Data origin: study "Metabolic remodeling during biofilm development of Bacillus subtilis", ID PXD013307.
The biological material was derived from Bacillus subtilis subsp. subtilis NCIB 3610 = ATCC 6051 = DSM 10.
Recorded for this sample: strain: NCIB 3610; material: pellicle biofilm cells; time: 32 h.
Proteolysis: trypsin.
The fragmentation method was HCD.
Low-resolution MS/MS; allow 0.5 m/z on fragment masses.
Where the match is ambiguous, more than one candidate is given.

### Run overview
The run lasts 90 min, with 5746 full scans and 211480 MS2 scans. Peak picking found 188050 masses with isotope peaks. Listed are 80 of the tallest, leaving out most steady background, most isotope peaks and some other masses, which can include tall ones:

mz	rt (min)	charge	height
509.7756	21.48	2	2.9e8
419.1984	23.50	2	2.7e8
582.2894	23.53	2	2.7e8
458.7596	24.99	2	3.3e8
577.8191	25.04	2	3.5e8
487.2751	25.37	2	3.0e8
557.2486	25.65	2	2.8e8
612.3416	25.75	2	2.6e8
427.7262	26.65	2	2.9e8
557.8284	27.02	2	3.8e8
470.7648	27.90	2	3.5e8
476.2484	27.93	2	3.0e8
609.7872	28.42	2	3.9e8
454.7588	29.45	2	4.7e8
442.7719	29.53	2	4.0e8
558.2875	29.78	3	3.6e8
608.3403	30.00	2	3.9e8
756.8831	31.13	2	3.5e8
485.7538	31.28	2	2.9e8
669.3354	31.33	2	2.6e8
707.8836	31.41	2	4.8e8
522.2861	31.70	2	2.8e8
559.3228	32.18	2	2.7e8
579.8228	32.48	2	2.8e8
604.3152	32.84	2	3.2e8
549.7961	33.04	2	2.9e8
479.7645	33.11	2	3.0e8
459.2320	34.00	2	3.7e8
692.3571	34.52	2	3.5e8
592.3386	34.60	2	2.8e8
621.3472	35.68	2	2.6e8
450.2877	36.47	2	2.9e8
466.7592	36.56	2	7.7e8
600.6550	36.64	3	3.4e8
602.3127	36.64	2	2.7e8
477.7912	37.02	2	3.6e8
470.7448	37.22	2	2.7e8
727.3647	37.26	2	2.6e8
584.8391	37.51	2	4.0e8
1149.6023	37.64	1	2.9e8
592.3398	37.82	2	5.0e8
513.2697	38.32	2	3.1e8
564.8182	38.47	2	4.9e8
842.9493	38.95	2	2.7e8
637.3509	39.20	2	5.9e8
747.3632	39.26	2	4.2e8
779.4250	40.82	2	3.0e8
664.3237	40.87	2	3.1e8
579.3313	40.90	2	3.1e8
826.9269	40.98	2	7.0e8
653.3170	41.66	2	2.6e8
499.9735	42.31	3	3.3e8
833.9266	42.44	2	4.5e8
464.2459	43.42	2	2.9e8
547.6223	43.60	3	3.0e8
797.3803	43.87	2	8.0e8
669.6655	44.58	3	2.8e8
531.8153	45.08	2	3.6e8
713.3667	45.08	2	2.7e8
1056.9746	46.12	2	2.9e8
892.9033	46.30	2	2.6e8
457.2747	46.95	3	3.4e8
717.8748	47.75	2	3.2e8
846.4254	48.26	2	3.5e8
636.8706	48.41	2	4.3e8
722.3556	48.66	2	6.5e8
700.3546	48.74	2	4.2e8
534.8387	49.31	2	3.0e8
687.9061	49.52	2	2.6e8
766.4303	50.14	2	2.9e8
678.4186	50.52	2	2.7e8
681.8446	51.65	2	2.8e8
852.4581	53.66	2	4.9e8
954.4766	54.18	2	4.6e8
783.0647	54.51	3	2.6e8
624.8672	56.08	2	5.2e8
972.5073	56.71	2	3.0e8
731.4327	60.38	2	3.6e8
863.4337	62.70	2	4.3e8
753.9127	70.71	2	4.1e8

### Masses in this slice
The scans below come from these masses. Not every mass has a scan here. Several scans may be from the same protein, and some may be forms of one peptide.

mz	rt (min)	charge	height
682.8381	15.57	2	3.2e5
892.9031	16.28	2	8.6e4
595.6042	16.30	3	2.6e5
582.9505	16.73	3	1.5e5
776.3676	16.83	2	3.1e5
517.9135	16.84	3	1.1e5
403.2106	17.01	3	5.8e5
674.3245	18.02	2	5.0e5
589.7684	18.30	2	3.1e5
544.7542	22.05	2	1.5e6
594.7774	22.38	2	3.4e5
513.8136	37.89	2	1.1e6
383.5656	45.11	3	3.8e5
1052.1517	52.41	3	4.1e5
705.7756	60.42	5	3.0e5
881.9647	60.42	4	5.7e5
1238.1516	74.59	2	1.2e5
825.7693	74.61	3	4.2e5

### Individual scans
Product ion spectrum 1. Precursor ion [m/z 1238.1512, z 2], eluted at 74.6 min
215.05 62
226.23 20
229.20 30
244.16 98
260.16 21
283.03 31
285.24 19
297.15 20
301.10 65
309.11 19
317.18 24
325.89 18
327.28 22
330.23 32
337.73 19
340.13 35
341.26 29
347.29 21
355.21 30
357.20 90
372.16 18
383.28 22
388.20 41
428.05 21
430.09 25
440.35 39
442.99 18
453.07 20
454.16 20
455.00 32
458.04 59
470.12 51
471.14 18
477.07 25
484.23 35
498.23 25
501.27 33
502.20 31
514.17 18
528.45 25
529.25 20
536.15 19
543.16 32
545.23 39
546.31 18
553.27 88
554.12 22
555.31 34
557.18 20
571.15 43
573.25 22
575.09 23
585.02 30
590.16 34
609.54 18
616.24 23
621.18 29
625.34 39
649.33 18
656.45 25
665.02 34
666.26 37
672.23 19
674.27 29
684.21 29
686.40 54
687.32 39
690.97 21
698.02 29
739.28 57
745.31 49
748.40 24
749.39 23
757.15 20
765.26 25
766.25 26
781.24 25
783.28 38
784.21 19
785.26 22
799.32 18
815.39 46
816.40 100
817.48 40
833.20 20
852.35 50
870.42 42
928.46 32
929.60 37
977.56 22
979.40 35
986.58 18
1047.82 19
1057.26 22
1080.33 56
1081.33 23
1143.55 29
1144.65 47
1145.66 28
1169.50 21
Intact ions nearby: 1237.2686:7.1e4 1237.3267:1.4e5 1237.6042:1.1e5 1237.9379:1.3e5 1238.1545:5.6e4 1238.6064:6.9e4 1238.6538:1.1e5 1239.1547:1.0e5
Annotated peaks: b(2) 215.05, y(2) 260.16, y(3) 317.18, b(3) 330.23, y(4) or a(4) 430.09, b(4) 458.04, y(5) 545.23, y(5) isotope 546.31, b(5)-H2O 553.27, b(5) 571.15, y(11)++ 590.16, b(6)-H2O 666.26, y(6) 674.27, b(6) 684.21, y(7) 745.31, b(7)-H2O 781.24, b(7) 799.32, y(8) 816.40, y(8) isotope 817.48, b(8)-H2O 852.35, b(8) 870.42, y(9) 979.40, y(10) or b(10) 1080.33
Candidate: TIDQLLDAPLESVTYAAEDLGIK (0.99)

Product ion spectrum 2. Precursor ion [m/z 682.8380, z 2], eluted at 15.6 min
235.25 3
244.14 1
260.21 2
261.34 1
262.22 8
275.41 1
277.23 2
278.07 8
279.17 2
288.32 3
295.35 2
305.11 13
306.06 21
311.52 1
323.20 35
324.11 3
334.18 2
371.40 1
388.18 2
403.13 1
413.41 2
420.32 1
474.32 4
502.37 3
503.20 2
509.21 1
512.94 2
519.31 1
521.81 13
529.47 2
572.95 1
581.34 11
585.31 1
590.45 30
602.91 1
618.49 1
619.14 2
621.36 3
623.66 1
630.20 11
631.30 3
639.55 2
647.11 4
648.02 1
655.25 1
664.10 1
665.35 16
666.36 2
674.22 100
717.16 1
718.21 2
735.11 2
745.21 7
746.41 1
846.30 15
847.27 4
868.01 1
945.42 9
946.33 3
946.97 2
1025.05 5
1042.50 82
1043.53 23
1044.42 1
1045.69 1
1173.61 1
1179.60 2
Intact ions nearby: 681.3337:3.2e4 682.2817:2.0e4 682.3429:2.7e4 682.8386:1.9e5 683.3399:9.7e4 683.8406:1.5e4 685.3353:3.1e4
Annotated peaks: b(3)-H2O 305.11, b(3)-NH3 306.06, b(3) 323.20, y(3) 388.18, b(5)-NH3 502.37, y(9)++ 521.81, y(10)-H2O++ 581.34, y(10)++ 590.45, y(5) 630.20, y(5) isotope 631.30, prec-H2O++ 674.22, b(7)-NH3 718.21, y(6) 745.21, y(7) 846.30, y(7) isotope 847.27, y(8) 945.42, y(8) isotope 946.33, y(9) 1042.50, y(9) isotope 1043.53, y(10) 1179.60
Candidate: QGHPVTDNQNVR (0.99)

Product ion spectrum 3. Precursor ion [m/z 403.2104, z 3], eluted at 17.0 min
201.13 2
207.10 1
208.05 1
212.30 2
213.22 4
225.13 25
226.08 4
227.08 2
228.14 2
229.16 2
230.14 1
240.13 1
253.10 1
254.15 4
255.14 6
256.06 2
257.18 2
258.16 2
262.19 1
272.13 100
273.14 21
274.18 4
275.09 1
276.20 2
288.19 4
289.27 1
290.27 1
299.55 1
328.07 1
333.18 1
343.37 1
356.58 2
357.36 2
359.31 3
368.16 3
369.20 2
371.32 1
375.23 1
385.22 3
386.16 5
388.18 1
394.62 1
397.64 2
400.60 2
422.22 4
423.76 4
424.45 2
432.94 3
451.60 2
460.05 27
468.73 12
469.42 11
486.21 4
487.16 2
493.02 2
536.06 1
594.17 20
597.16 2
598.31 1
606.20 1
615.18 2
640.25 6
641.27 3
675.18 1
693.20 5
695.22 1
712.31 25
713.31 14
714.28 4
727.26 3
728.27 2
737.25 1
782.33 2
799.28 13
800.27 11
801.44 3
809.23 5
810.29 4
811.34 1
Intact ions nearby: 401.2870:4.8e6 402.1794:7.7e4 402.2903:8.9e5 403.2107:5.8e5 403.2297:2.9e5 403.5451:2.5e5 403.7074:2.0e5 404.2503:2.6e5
Annotated peaks: b(2) 225.13, y(2)-H2O 254.15, y(2)-NH3 255.14, y(2) 272.13, b(8)++ 468.73
Candidate: HSPETLRDPR (0.60); or something else (0.40)

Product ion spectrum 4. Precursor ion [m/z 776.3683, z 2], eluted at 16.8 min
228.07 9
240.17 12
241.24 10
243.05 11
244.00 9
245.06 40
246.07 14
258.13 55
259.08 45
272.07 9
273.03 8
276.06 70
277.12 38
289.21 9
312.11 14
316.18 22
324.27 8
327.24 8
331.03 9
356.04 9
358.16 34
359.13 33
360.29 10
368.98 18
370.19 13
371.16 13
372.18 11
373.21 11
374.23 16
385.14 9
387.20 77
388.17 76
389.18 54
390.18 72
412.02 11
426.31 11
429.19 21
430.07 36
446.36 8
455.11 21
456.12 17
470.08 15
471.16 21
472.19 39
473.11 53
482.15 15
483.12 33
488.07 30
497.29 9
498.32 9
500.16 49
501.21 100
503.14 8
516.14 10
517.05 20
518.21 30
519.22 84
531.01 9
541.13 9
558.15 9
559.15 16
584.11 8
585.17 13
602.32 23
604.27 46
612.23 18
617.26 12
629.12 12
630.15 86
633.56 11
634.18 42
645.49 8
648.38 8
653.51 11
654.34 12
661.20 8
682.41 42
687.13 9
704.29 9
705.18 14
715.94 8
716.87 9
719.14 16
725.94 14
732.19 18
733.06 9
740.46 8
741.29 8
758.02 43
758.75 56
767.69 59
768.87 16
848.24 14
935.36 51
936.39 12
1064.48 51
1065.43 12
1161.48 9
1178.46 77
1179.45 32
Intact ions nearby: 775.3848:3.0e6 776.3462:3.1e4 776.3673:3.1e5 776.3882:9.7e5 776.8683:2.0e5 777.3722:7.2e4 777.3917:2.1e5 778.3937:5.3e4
Annotated peaks: b(3)-H2O 228.07, b(3) 246.07, y(2)-NH3 272.07, y(2) 289.21, b(4)-H2O 356.04, b(4) 374.23, y(3) 390.18, b(5)-H2O 470.08, b(5)-NH3 471.16, b(5) 488.07, y(4) 503.14, y(5) 604.27, b(6) 617.26, y(12)++ 682.41, b(7) 704.29, y(13)++ 725.94, prec-H2O++ 767.69, y(7) 848.24, y(8) 935.36, y(8) isotope 936.39, y(9) 1064.48, y(9) isotope 1065.43, y(10)-NH3 1161.48, y(10) 1178.46, y(10) isotope 1179.45
Candidate: TSGKNESEDTLTNR (0.99)

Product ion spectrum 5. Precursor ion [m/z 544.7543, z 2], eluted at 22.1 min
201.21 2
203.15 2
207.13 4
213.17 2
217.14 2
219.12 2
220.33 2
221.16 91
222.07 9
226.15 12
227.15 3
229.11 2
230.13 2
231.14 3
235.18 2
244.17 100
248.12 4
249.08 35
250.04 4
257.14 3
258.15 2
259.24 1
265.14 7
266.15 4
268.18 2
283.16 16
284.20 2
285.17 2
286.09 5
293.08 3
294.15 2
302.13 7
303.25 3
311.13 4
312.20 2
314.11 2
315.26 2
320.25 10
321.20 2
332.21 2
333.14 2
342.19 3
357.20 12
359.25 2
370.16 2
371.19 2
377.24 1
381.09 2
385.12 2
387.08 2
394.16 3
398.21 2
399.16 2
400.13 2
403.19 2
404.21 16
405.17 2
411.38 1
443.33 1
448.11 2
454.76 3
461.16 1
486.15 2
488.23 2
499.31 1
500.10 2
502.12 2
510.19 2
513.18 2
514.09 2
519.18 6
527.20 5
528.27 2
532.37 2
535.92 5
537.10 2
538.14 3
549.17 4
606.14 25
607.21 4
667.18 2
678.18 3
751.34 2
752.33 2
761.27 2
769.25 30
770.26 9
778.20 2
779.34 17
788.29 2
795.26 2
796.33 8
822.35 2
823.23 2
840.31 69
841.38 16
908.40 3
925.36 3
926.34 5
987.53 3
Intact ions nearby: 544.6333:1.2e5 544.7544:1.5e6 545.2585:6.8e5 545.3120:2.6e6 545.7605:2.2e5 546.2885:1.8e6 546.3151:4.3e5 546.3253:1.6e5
Annotated peaks: a(2) 221.16, b(2)-H2O 231.14, b(2) 249.08, y(2)-NH3 286.09, b(3)-H2O 302.13, b(3) 320.25, y(3) 404.21, y(3) isotope 405.17, y(4) 519.18, y(5) 606.14, y(5) isotope 607.21, b(6)-H2O 667.18, y(6) 769.25, y(6) isotope 770.26, y(7)-H2O 822.35, y(7) 840.31, y(7) isotope 841.38
Candidate: TFAYSDTQR (0.99)

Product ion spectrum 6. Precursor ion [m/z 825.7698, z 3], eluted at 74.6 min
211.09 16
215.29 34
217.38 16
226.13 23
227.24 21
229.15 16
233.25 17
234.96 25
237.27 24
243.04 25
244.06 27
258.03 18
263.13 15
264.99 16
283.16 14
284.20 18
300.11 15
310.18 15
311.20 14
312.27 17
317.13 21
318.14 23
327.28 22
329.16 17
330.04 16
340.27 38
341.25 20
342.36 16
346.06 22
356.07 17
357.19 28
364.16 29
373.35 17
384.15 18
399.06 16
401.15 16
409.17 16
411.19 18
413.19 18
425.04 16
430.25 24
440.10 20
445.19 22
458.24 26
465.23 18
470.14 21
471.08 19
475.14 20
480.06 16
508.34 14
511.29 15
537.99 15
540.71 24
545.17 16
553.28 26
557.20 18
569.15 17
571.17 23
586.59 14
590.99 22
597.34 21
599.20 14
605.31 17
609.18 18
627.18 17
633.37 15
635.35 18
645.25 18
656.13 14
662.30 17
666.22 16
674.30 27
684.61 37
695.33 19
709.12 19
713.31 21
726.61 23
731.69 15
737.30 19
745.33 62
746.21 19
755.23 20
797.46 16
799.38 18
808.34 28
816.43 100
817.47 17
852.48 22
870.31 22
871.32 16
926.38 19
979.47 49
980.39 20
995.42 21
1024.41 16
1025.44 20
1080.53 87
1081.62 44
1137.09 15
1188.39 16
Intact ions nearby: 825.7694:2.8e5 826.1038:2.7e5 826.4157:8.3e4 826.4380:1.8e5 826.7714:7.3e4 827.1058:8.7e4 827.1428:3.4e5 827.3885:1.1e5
The same neutral mass as scan 1, in a different charge state and at about the same time. The peaks in common include scan 1's b(4), b(7), y(3), y(6), y(7), y(8) and y(9).
Annotated peaks: y(3) 317.13, y(4) 430.25, b(4) 458.24, b(5)-H2O 553.28, b(11)++ 605.31, y(6) 674.30, y(7) 745.33, y(7) isotope 746.21, b(7) 799.38, y(8) 816.43, y(8) isotope 817.47, y(9) 979.47, y(9) isotope 980.39, y(10) or b(10) 1080.53
Candidate: TIDQLLDAPLESVTYAAEDLGIK (0.99)

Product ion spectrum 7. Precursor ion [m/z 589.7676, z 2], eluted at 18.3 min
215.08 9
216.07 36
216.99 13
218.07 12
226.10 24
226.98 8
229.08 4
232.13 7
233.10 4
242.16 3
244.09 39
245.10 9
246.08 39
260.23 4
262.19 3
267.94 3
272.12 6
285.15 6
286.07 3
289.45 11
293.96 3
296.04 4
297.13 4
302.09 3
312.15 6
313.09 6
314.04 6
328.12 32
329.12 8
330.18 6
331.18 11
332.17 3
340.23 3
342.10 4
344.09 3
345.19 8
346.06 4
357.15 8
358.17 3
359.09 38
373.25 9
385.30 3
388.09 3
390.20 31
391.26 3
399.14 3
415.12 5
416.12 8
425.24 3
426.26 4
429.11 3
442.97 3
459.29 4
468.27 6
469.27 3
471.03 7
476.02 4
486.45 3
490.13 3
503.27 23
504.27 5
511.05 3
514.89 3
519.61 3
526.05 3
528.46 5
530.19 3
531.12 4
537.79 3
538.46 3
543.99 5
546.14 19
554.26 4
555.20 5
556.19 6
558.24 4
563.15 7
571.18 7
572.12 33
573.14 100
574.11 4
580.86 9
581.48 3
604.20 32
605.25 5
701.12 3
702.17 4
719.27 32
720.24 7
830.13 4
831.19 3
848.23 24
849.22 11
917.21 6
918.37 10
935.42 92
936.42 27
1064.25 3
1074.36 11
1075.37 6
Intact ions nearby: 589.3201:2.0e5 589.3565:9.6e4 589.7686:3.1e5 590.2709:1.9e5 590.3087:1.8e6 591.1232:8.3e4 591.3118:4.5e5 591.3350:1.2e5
Against scan 4, this peptide measures about 373.20 Da lighter. Shared peaks include that scan's y(3), y(4), y(5), y(7) and y(8). Shifted by that mass: that scan's b(6) to 244.09 (b(2) here), b(7) to 331.18 (b(3) here).
Annotated peaks: a(2) 216.07, b(2)-H2O 226.10, b(2) 244.09, y(2)-NH3 272.12, b(3)-H2O 313.09, b(3)-NH3 314.04, b(3) 331.18, y(3)-NH3 373.25, y(3) 390.20, y(3) isotope 391.26, y(4) 503.27, y(4) isotope 504.27, b(5)-NH3 558.24, prec-H2O++ 580.86, y(5) 604.20, y(5) isotope 605.25, y(6) 719.27, y(6) isotope 720.24, y(7) 848.23, y(7) isotope 849.22, y(8)-NH3 918.37, y(8) 935.42, y(8) isotope 936.42
Candidate: NESEDTLTNR (0.99)

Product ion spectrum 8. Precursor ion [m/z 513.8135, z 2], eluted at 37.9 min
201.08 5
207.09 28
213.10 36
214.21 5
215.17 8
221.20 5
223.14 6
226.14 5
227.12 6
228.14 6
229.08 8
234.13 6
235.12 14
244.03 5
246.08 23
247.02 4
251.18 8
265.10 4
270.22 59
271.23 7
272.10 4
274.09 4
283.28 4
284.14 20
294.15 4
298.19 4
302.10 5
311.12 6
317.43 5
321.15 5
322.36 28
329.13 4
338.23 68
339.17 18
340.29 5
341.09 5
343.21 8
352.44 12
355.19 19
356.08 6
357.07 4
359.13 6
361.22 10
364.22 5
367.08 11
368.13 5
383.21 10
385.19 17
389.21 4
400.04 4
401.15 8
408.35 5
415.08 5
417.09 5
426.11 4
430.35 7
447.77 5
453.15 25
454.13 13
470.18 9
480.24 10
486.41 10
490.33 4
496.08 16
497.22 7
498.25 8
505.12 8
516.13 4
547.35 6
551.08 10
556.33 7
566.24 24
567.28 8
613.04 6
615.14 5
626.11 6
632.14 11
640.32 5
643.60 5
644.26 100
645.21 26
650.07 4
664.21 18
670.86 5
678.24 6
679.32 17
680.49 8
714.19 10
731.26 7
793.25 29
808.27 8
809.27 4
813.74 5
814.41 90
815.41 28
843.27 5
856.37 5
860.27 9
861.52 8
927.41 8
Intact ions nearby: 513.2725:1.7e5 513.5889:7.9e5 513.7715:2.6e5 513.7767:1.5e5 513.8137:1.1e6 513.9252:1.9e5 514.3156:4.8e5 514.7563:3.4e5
Annotated peaks: b(2) 213.10, b(3) 270.22, y(3)-H2O 343.21, a(4) 355.19, y(3) 361.22, b(4) 383.21, b(5) 480.24, y(4) 490.33, y(5) 547.35, y(6) 644.26, y(6) isotope 645.21, y(8) 814.41, y(8) isotope 815.41, y(9) 927.41
Candidate: VIGLPGETIK (0.99)

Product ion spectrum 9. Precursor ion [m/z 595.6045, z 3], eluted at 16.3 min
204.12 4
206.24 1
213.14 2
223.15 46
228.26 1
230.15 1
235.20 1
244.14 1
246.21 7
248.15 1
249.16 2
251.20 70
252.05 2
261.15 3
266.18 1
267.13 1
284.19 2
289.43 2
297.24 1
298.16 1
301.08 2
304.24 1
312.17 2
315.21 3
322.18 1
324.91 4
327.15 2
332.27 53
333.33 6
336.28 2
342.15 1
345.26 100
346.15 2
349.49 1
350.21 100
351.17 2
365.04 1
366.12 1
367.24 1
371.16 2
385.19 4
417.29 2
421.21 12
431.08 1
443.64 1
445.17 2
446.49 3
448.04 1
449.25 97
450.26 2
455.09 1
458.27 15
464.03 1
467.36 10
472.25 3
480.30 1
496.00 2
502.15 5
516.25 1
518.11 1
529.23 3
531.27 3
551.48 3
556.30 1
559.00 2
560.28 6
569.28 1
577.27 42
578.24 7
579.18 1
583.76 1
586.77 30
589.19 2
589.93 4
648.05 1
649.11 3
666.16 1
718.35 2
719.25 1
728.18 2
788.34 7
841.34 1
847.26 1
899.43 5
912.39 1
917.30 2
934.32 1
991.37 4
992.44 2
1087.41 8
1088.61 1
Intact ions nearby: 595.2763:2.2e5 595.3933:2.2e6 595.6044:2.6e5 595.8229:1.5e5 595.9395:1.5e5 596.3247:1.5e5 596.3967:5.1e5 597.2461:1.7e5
Annotated peaks: y(3) 371.16, y(8)++ 467.36, y(10)++ 560.28, b(5)-H2O 577.27, y(11)-H2O++ 586.77, y(6) 718.35, y(6) isotope 719.25, y(9) 991.37, y(9) isotope 992.44
Candidate: QHQSNAQGSEEAFSHK (0.99)

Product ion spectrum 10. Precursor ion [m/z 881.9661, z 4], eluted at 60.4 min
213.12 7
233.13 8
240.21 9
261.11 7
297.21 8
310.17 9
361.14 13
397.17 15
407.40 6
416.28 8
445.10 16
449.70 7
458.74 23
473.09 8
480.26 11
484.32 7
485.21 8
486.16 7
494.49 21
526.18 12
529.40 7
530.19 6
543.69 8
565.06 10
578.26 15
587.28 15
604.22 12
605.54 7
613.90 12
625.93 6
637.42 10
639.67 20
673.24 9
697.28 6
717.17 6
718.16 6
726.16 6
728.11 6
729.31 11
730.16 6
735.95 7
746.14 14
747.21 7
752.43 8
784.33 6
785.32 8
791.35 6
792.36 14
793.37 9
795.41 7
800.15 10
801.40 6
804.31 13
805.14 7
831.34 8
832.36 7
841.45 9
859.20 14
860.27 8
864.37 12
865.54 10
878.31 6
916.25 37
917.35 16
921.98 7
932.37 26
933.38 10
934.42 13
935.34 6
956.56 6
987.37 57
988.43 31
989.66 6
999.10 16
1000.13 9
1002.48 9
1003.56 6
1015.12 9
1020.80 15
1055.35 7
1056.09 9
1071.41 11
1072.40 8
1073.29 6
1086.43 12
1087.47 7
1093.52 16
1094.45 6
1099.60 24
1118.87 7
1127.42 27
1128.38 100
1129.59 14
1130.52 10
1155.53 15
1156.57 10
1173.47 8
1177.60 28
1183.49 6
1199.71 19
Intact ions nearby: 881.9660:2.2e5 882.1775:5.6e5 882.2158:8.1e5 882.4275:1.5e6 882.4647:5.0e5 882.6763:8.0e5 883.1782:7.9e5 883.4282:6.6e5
Annotated peaks: a(2) 233.13, b(2) 261.11, y(3) 361.14, y(7)++ 416.28, b(7)++ 445.10, y(5) 604.22, y(6) 717.17, b(6) 792.36, b(6) isotope 793.37, y(7) 831.34, y(8) 932.37, y(8) isotope 933.38, b(8) 1002.48, b(8) isotope 1003.56, b(18)++ 1093.52, y(10) 1128.38
Candidate: IFFIRDPLKFPDLVHAFQPDPVTNIQDGER (0.99)

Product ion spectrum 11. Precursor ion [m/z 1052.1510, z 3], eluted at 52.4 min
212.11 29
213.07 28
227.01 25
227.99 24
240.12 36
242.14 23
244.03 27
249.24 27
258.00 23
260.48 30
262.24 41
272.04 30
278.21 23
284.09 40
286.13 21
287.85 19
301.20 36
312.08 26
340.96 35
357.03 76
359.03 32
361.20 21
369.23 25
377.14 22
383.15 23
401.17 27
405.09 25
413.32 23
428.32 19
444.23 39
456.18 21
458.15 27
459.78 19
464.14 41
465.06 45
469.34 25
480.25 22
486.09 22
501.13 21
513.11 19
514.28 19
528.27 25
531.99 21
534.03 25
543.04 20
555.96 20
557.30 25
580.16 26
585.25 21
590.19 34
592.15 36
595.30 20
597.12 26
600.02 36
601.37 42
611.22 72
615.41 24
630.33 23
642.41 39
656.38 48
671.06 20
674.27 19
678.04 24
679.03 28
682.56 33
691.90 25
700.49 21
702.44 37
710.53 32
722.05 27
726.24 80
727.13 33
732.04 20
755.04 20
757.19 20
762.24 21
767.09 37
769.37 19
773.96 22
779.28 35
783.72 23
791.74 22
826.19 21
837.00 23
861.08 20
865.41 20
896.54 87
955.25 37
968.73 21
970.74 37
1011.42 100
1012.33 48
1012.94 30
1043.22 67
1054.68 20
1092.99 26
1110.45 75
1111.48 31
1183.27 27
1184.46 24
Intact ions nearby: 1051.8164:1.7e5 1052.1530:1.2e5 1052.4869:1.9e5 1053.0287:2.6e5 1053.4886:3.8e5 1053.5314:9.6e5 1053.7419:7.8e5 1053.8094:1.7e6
Annotated peaks: b(2) 212.11, y(2) 262.24, b(3) 340.96, y(3) 377.14, y(4) 464.14, b(10)++ 592.15, y(5) 611.22, b(11)++ 656.38, b(12)++ 691.90, y(6) 726.24, y(6) isotope 727.13, y(15)++ 769.37, y(8) 896.54, b(8) 955.25, y(9) 1011.42, y(9) isotope 1012.33, y(10) 1110.45, y(10) isotope 1111.48
Candidate: NPENYHAEVEQASFGTGVLVDGLDFSDDK as its M+1 isotope (0.99)

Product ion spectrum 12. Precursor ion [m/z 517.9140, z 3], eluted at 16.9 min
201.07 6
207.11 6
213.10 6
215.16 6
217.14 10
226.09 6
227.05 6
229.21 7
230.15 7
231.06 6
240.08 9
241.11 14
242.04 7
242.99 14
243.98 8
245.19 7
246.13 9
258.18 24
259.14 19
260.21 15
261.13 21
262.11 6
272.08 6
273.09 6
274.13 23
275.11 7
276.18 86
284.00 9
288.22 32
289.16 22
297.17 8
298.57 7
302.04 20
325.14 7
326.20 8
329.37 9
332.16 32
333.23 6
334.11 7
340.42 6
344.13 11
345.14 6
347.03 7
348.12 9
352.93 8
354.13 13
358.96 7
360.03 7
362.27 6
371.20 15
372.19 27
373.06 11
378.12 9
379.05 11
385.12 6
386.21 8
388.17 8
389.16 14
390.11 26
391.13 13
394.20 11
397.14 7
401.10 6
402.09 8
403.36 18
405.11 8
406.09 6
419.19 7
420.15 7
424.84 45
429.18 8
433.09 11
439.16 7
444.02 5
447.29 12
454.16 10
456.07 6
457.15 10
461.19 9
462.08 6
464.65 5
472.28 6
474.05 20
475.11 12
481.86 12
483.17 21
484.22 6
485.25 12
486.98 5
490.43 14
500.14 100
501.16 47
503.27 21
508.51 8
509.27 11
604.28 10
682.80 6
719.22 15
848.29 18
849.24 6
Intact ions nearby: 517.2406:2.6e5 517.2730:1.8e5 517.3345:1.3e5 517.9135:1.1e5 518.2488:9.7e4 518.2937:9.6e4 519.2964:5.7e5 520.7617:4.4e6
The same neutral mass as scan 4, in a different charge state and at about the same time. Shared peaks include scan 4's b(3), y(3), y(4), y(5) and y(7).
Annotated peaks: b(3) 246.13, y(3) 390.11, y(7)++ 424.84, y(4)-H2O 485.25, y(4) 503.27, y(5) 604.28, y(6) 719.22, y(7) 848.29, y(7) isotope 849.24
Candidate: TSGKNESEDTLTNR (0.99)

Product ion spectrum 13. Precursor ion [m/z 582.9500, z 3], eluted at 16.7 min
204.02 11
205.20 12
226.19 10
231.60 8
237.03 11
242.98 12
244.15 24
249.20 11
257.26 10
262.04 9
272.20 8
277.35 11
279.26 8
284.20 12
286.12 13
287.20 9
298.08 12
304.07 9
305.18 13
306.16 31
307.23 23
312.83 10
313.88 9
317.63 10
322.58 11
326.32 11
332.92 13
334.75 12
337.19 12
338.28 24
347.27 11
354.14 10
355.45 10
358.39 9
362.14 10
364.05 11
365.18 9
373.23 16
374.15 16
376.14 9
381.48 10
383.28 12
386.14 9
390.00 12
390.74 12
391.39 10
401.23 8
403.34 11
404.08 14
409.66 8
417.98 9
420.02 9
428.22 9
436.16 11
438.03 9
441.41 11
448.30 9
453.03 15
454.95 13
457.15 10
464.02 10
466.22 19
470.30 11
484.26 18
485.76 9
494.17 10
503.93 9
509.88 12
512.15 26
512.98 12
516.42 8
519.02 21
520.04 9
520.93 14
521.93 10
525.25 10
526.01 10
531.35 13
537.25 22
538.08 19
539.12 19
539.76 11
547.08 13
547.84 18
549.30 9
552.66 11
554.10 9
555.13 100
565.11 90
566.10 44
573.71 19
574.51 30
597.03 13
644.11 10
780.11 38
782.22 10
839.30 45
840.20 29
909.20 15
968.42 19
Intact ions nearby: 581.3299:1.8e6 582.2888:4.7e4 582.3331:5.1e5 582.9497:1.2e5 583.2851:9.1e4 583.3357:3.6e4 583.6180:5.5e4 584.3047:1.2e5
Annotated peaks: b(6)++ 326.32, a(3) 337.19, b(4) 436.16, b(8)++ 454.95, y(3) 466.22, b(5) 537.25, y(7) 839.30, y(7) isotope 840.20, y(8) 968.42
Candidate: KHVATNQEGGQMQYR (0.99)

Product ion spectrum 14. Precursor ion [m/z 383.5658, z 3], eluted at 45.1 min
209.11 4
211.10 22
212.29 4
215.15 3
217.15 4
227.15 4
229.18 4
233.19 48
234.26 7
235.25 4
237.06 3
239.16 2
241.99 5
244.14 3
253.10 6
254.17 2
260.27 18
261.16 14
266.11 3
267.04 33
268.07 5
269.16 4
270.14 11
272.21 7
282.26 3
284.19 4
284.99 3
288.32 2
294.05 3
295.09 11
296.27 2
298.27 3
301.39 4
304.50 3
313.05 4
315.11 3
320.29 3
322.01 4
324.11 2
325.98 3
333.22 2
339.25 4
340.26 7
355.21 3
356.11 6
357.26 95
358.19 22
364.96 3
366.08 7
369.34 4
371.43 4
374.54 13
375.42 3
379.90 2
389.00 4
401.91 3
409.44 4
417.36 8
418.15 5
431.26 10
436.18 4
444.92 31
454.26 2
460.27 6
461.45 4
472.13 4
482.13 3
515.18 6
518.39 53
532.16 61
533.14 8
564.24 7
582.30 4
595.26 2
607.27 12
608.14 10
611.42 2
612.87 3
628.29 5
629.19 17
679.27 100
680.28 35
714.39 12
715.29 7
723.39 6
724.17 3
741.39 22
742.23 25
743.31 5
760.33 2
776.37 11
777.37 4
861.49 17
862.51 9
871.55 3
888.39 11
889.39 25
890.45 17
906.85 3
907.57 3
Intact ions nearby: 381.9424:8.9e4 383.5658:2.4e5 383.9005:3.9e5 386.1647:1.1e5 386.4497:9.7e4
Annotated peaks: a(2) 233.19, y(2) 260.27, y(3) 357.26, y(3) isotope 358.19, y(7)++ 444.92, y(8)++ 518.39, y(5) 628.29, y(6) 741.39, y(7) 888.39, b(7) 889.39, b(7) isotope 890.45
Candidate: IFFIRDPLK (0.99)

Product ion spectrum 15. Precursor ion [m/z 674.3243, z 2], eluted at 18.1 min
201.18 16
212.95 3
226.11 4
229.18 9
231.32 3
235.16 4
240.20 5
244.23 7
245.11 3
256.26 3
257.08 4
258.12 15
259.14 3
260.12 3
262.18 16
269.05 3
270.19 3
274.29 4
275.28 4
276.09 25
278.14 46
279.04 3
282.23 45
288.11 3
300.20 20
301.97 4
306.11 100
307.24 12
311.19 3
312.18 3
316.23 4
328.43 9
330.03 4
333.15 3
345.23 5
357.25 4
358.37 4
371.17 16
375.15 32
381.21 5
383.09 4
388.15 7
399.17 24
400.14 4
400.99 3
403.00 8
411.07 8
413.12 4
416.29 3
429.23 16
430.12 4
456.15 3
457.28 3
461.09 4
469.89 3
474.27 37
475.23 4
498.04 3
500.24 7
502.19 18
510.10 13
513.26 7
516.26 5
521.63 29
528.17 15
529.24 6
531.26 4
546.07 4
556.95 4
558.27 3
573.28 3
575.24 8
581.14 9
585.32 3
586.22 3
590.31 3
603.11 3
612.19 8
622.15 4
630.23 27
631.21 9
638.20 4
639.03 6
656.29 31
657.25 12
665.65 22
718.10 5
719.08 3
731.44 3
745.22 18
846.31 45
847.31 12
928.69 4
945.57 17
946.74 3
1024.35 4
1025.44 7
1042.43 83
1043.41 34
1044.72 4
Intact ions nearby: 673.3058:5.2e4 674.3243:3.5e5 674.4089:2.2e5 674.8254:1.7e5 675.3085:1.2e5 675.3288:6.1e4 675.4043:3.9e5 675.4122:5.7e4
Compared with scan 2, this peptide measures about 17.03 Da lighter. Recurring here: scan 2's y(3), y(5), y(6), y(7), y(9) and y(9)++. Moved by the same mass: scan 2's b(3) to 306.11.
Annotated peaks: y(2)-NH3 257.08, a(3) 278.14, b(3)-H2O 288.11, b(3) 306.11, y(3)-NH3 371.17, a(4) 375.15, y(3) 388.15, b(4) 403.00, b(5) 502.19, y(4) 516.26, y(9)++ 521.63, a(6) 575.24, b(6) 603.11, y(5)-H2O 612.19, y(5) 630.23, y(5) isotope 631.21, y(6) 745.22, y(7) 846.31, y(7) isotope 847.31, y(9)-NH3 1025.44, y(9) 1042.43, y(9) isotope 1043.41
Candidate: (-17.03)-QGHPVTDNQNVR (0.99)

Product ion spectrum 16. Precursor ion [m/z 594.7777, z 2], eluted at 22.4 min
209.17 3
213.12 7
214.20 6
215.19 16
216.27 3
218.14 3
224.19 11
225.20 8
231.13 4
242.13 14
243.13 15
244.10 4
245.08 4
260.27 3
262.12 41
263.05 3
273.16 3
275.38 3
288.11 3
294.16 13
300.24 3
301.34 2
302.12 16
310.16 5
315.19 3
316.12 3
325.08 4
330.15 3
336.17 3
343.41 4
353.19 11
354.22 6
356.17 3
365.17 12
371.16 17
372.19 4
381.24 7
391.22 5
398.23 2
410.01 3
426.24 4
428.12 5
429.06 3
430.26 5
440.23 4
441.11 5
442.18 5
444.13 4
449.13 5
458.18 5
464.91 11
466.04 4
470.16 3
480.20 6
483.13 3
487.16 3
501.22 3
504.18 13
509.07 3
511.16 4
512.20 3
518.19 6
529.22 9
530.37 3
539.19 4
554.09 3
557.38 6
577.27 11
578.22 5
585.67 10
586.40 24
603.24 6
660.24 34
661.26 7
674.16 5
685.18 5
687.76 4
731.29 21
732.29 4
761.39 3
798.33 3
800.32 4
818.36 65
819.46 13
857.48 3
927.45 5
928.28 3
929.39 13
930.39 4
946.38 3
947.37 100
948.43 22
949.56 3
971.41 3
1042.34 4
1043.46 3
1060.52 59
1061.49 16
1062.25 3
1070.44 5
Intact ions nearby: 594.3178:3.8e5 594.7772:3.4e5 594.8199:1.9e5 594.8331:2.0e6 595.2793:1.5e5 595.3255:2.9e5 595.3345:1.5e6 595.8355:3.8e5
Annotated peaks: a(2) 215.19, b(2) 243.13, y(2) 310.16, b(3)-H2O 353.19, b(3) 371.16, b(3) isotope 372.19, y(3) 381.24, b(4) 428.12, y(9)-H2O++ 464.91, y(4) 518.19, prec-H2O++ 585.67, y(7) 761.39, y(8) 818.36, y(8) isotope 819.46, y(9)-NH3 929.39, y(9)-NH3 isotope 930.39, b(10) 1042.34, b(10) isotope 1043.46, y(10)-NH3 1060.52, y(10)-NH3 isotope 1061.49
Candidate: (-17.03)-QMQGSGVHAYK (0.99)

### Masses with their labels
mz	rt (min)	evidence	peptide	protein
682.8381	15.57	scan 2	QGHPVTDNQNVR	katX
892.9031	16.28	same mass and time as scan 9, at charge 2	QHQSNAQGSEEAFSHK	katX
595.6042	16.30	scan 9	QHQSNAQGSEEAFSHK	katX
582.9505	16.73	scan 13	KHVATNQEGGQMQYR	katX
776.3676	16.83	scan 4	TSGKNESEDTLTNR	katX
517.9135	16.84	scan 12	TSGKNESEDTLTNR	katX
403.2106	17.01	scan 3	HSPETLRDPR (uncertain)	katX, if the peptide is right
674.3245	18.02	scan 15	(-17.03)-QGHPVTDNQNVR	katX
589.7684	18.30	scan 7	NESEDTLTNR	katX
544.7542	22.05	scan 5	TFAYSDTQR	katX
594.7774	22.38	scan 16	(-17.03)-QMQGSGVHAYK	katX
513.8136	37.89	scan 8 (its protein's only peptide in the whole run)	VIGLPGETIK	sipV (rests on one peptide)
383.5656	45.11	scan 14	IFFIRDPLK	katX
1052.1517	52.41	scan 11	NPENYHAEVEQASFGTGVLVDGLDFSDDK as its M+1 isotope	katX
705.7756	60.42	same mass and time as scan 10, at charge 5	IFFIRDPLKFPDLVHAFQPDPVTNIQDGER	katX
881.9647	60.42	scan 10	IFFIRDPLKFPDLVHAFQPDPVTNIQDGER	katX
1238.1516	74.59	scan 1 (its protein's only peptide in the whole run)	TIDQLLDAPLESVTYAAEDLGIK	yunC (rests on one peptide)
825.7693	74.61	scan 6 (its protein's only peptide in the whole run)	TIDQLLDAPLESVTYAAEDLGIK	yunC (rests on one peptide)

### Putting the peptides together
- Scans 2, 4, 5, 7, 9, 10, 11, 12, 13, 14, 15 and 16: 10 peptides of Catalase X (katX, P94377). These scans cover residues 9-50, 165-194, 224-234, 334-362, 368-376 and 393-407 of its 547 residues. Scan 3 may belong here too.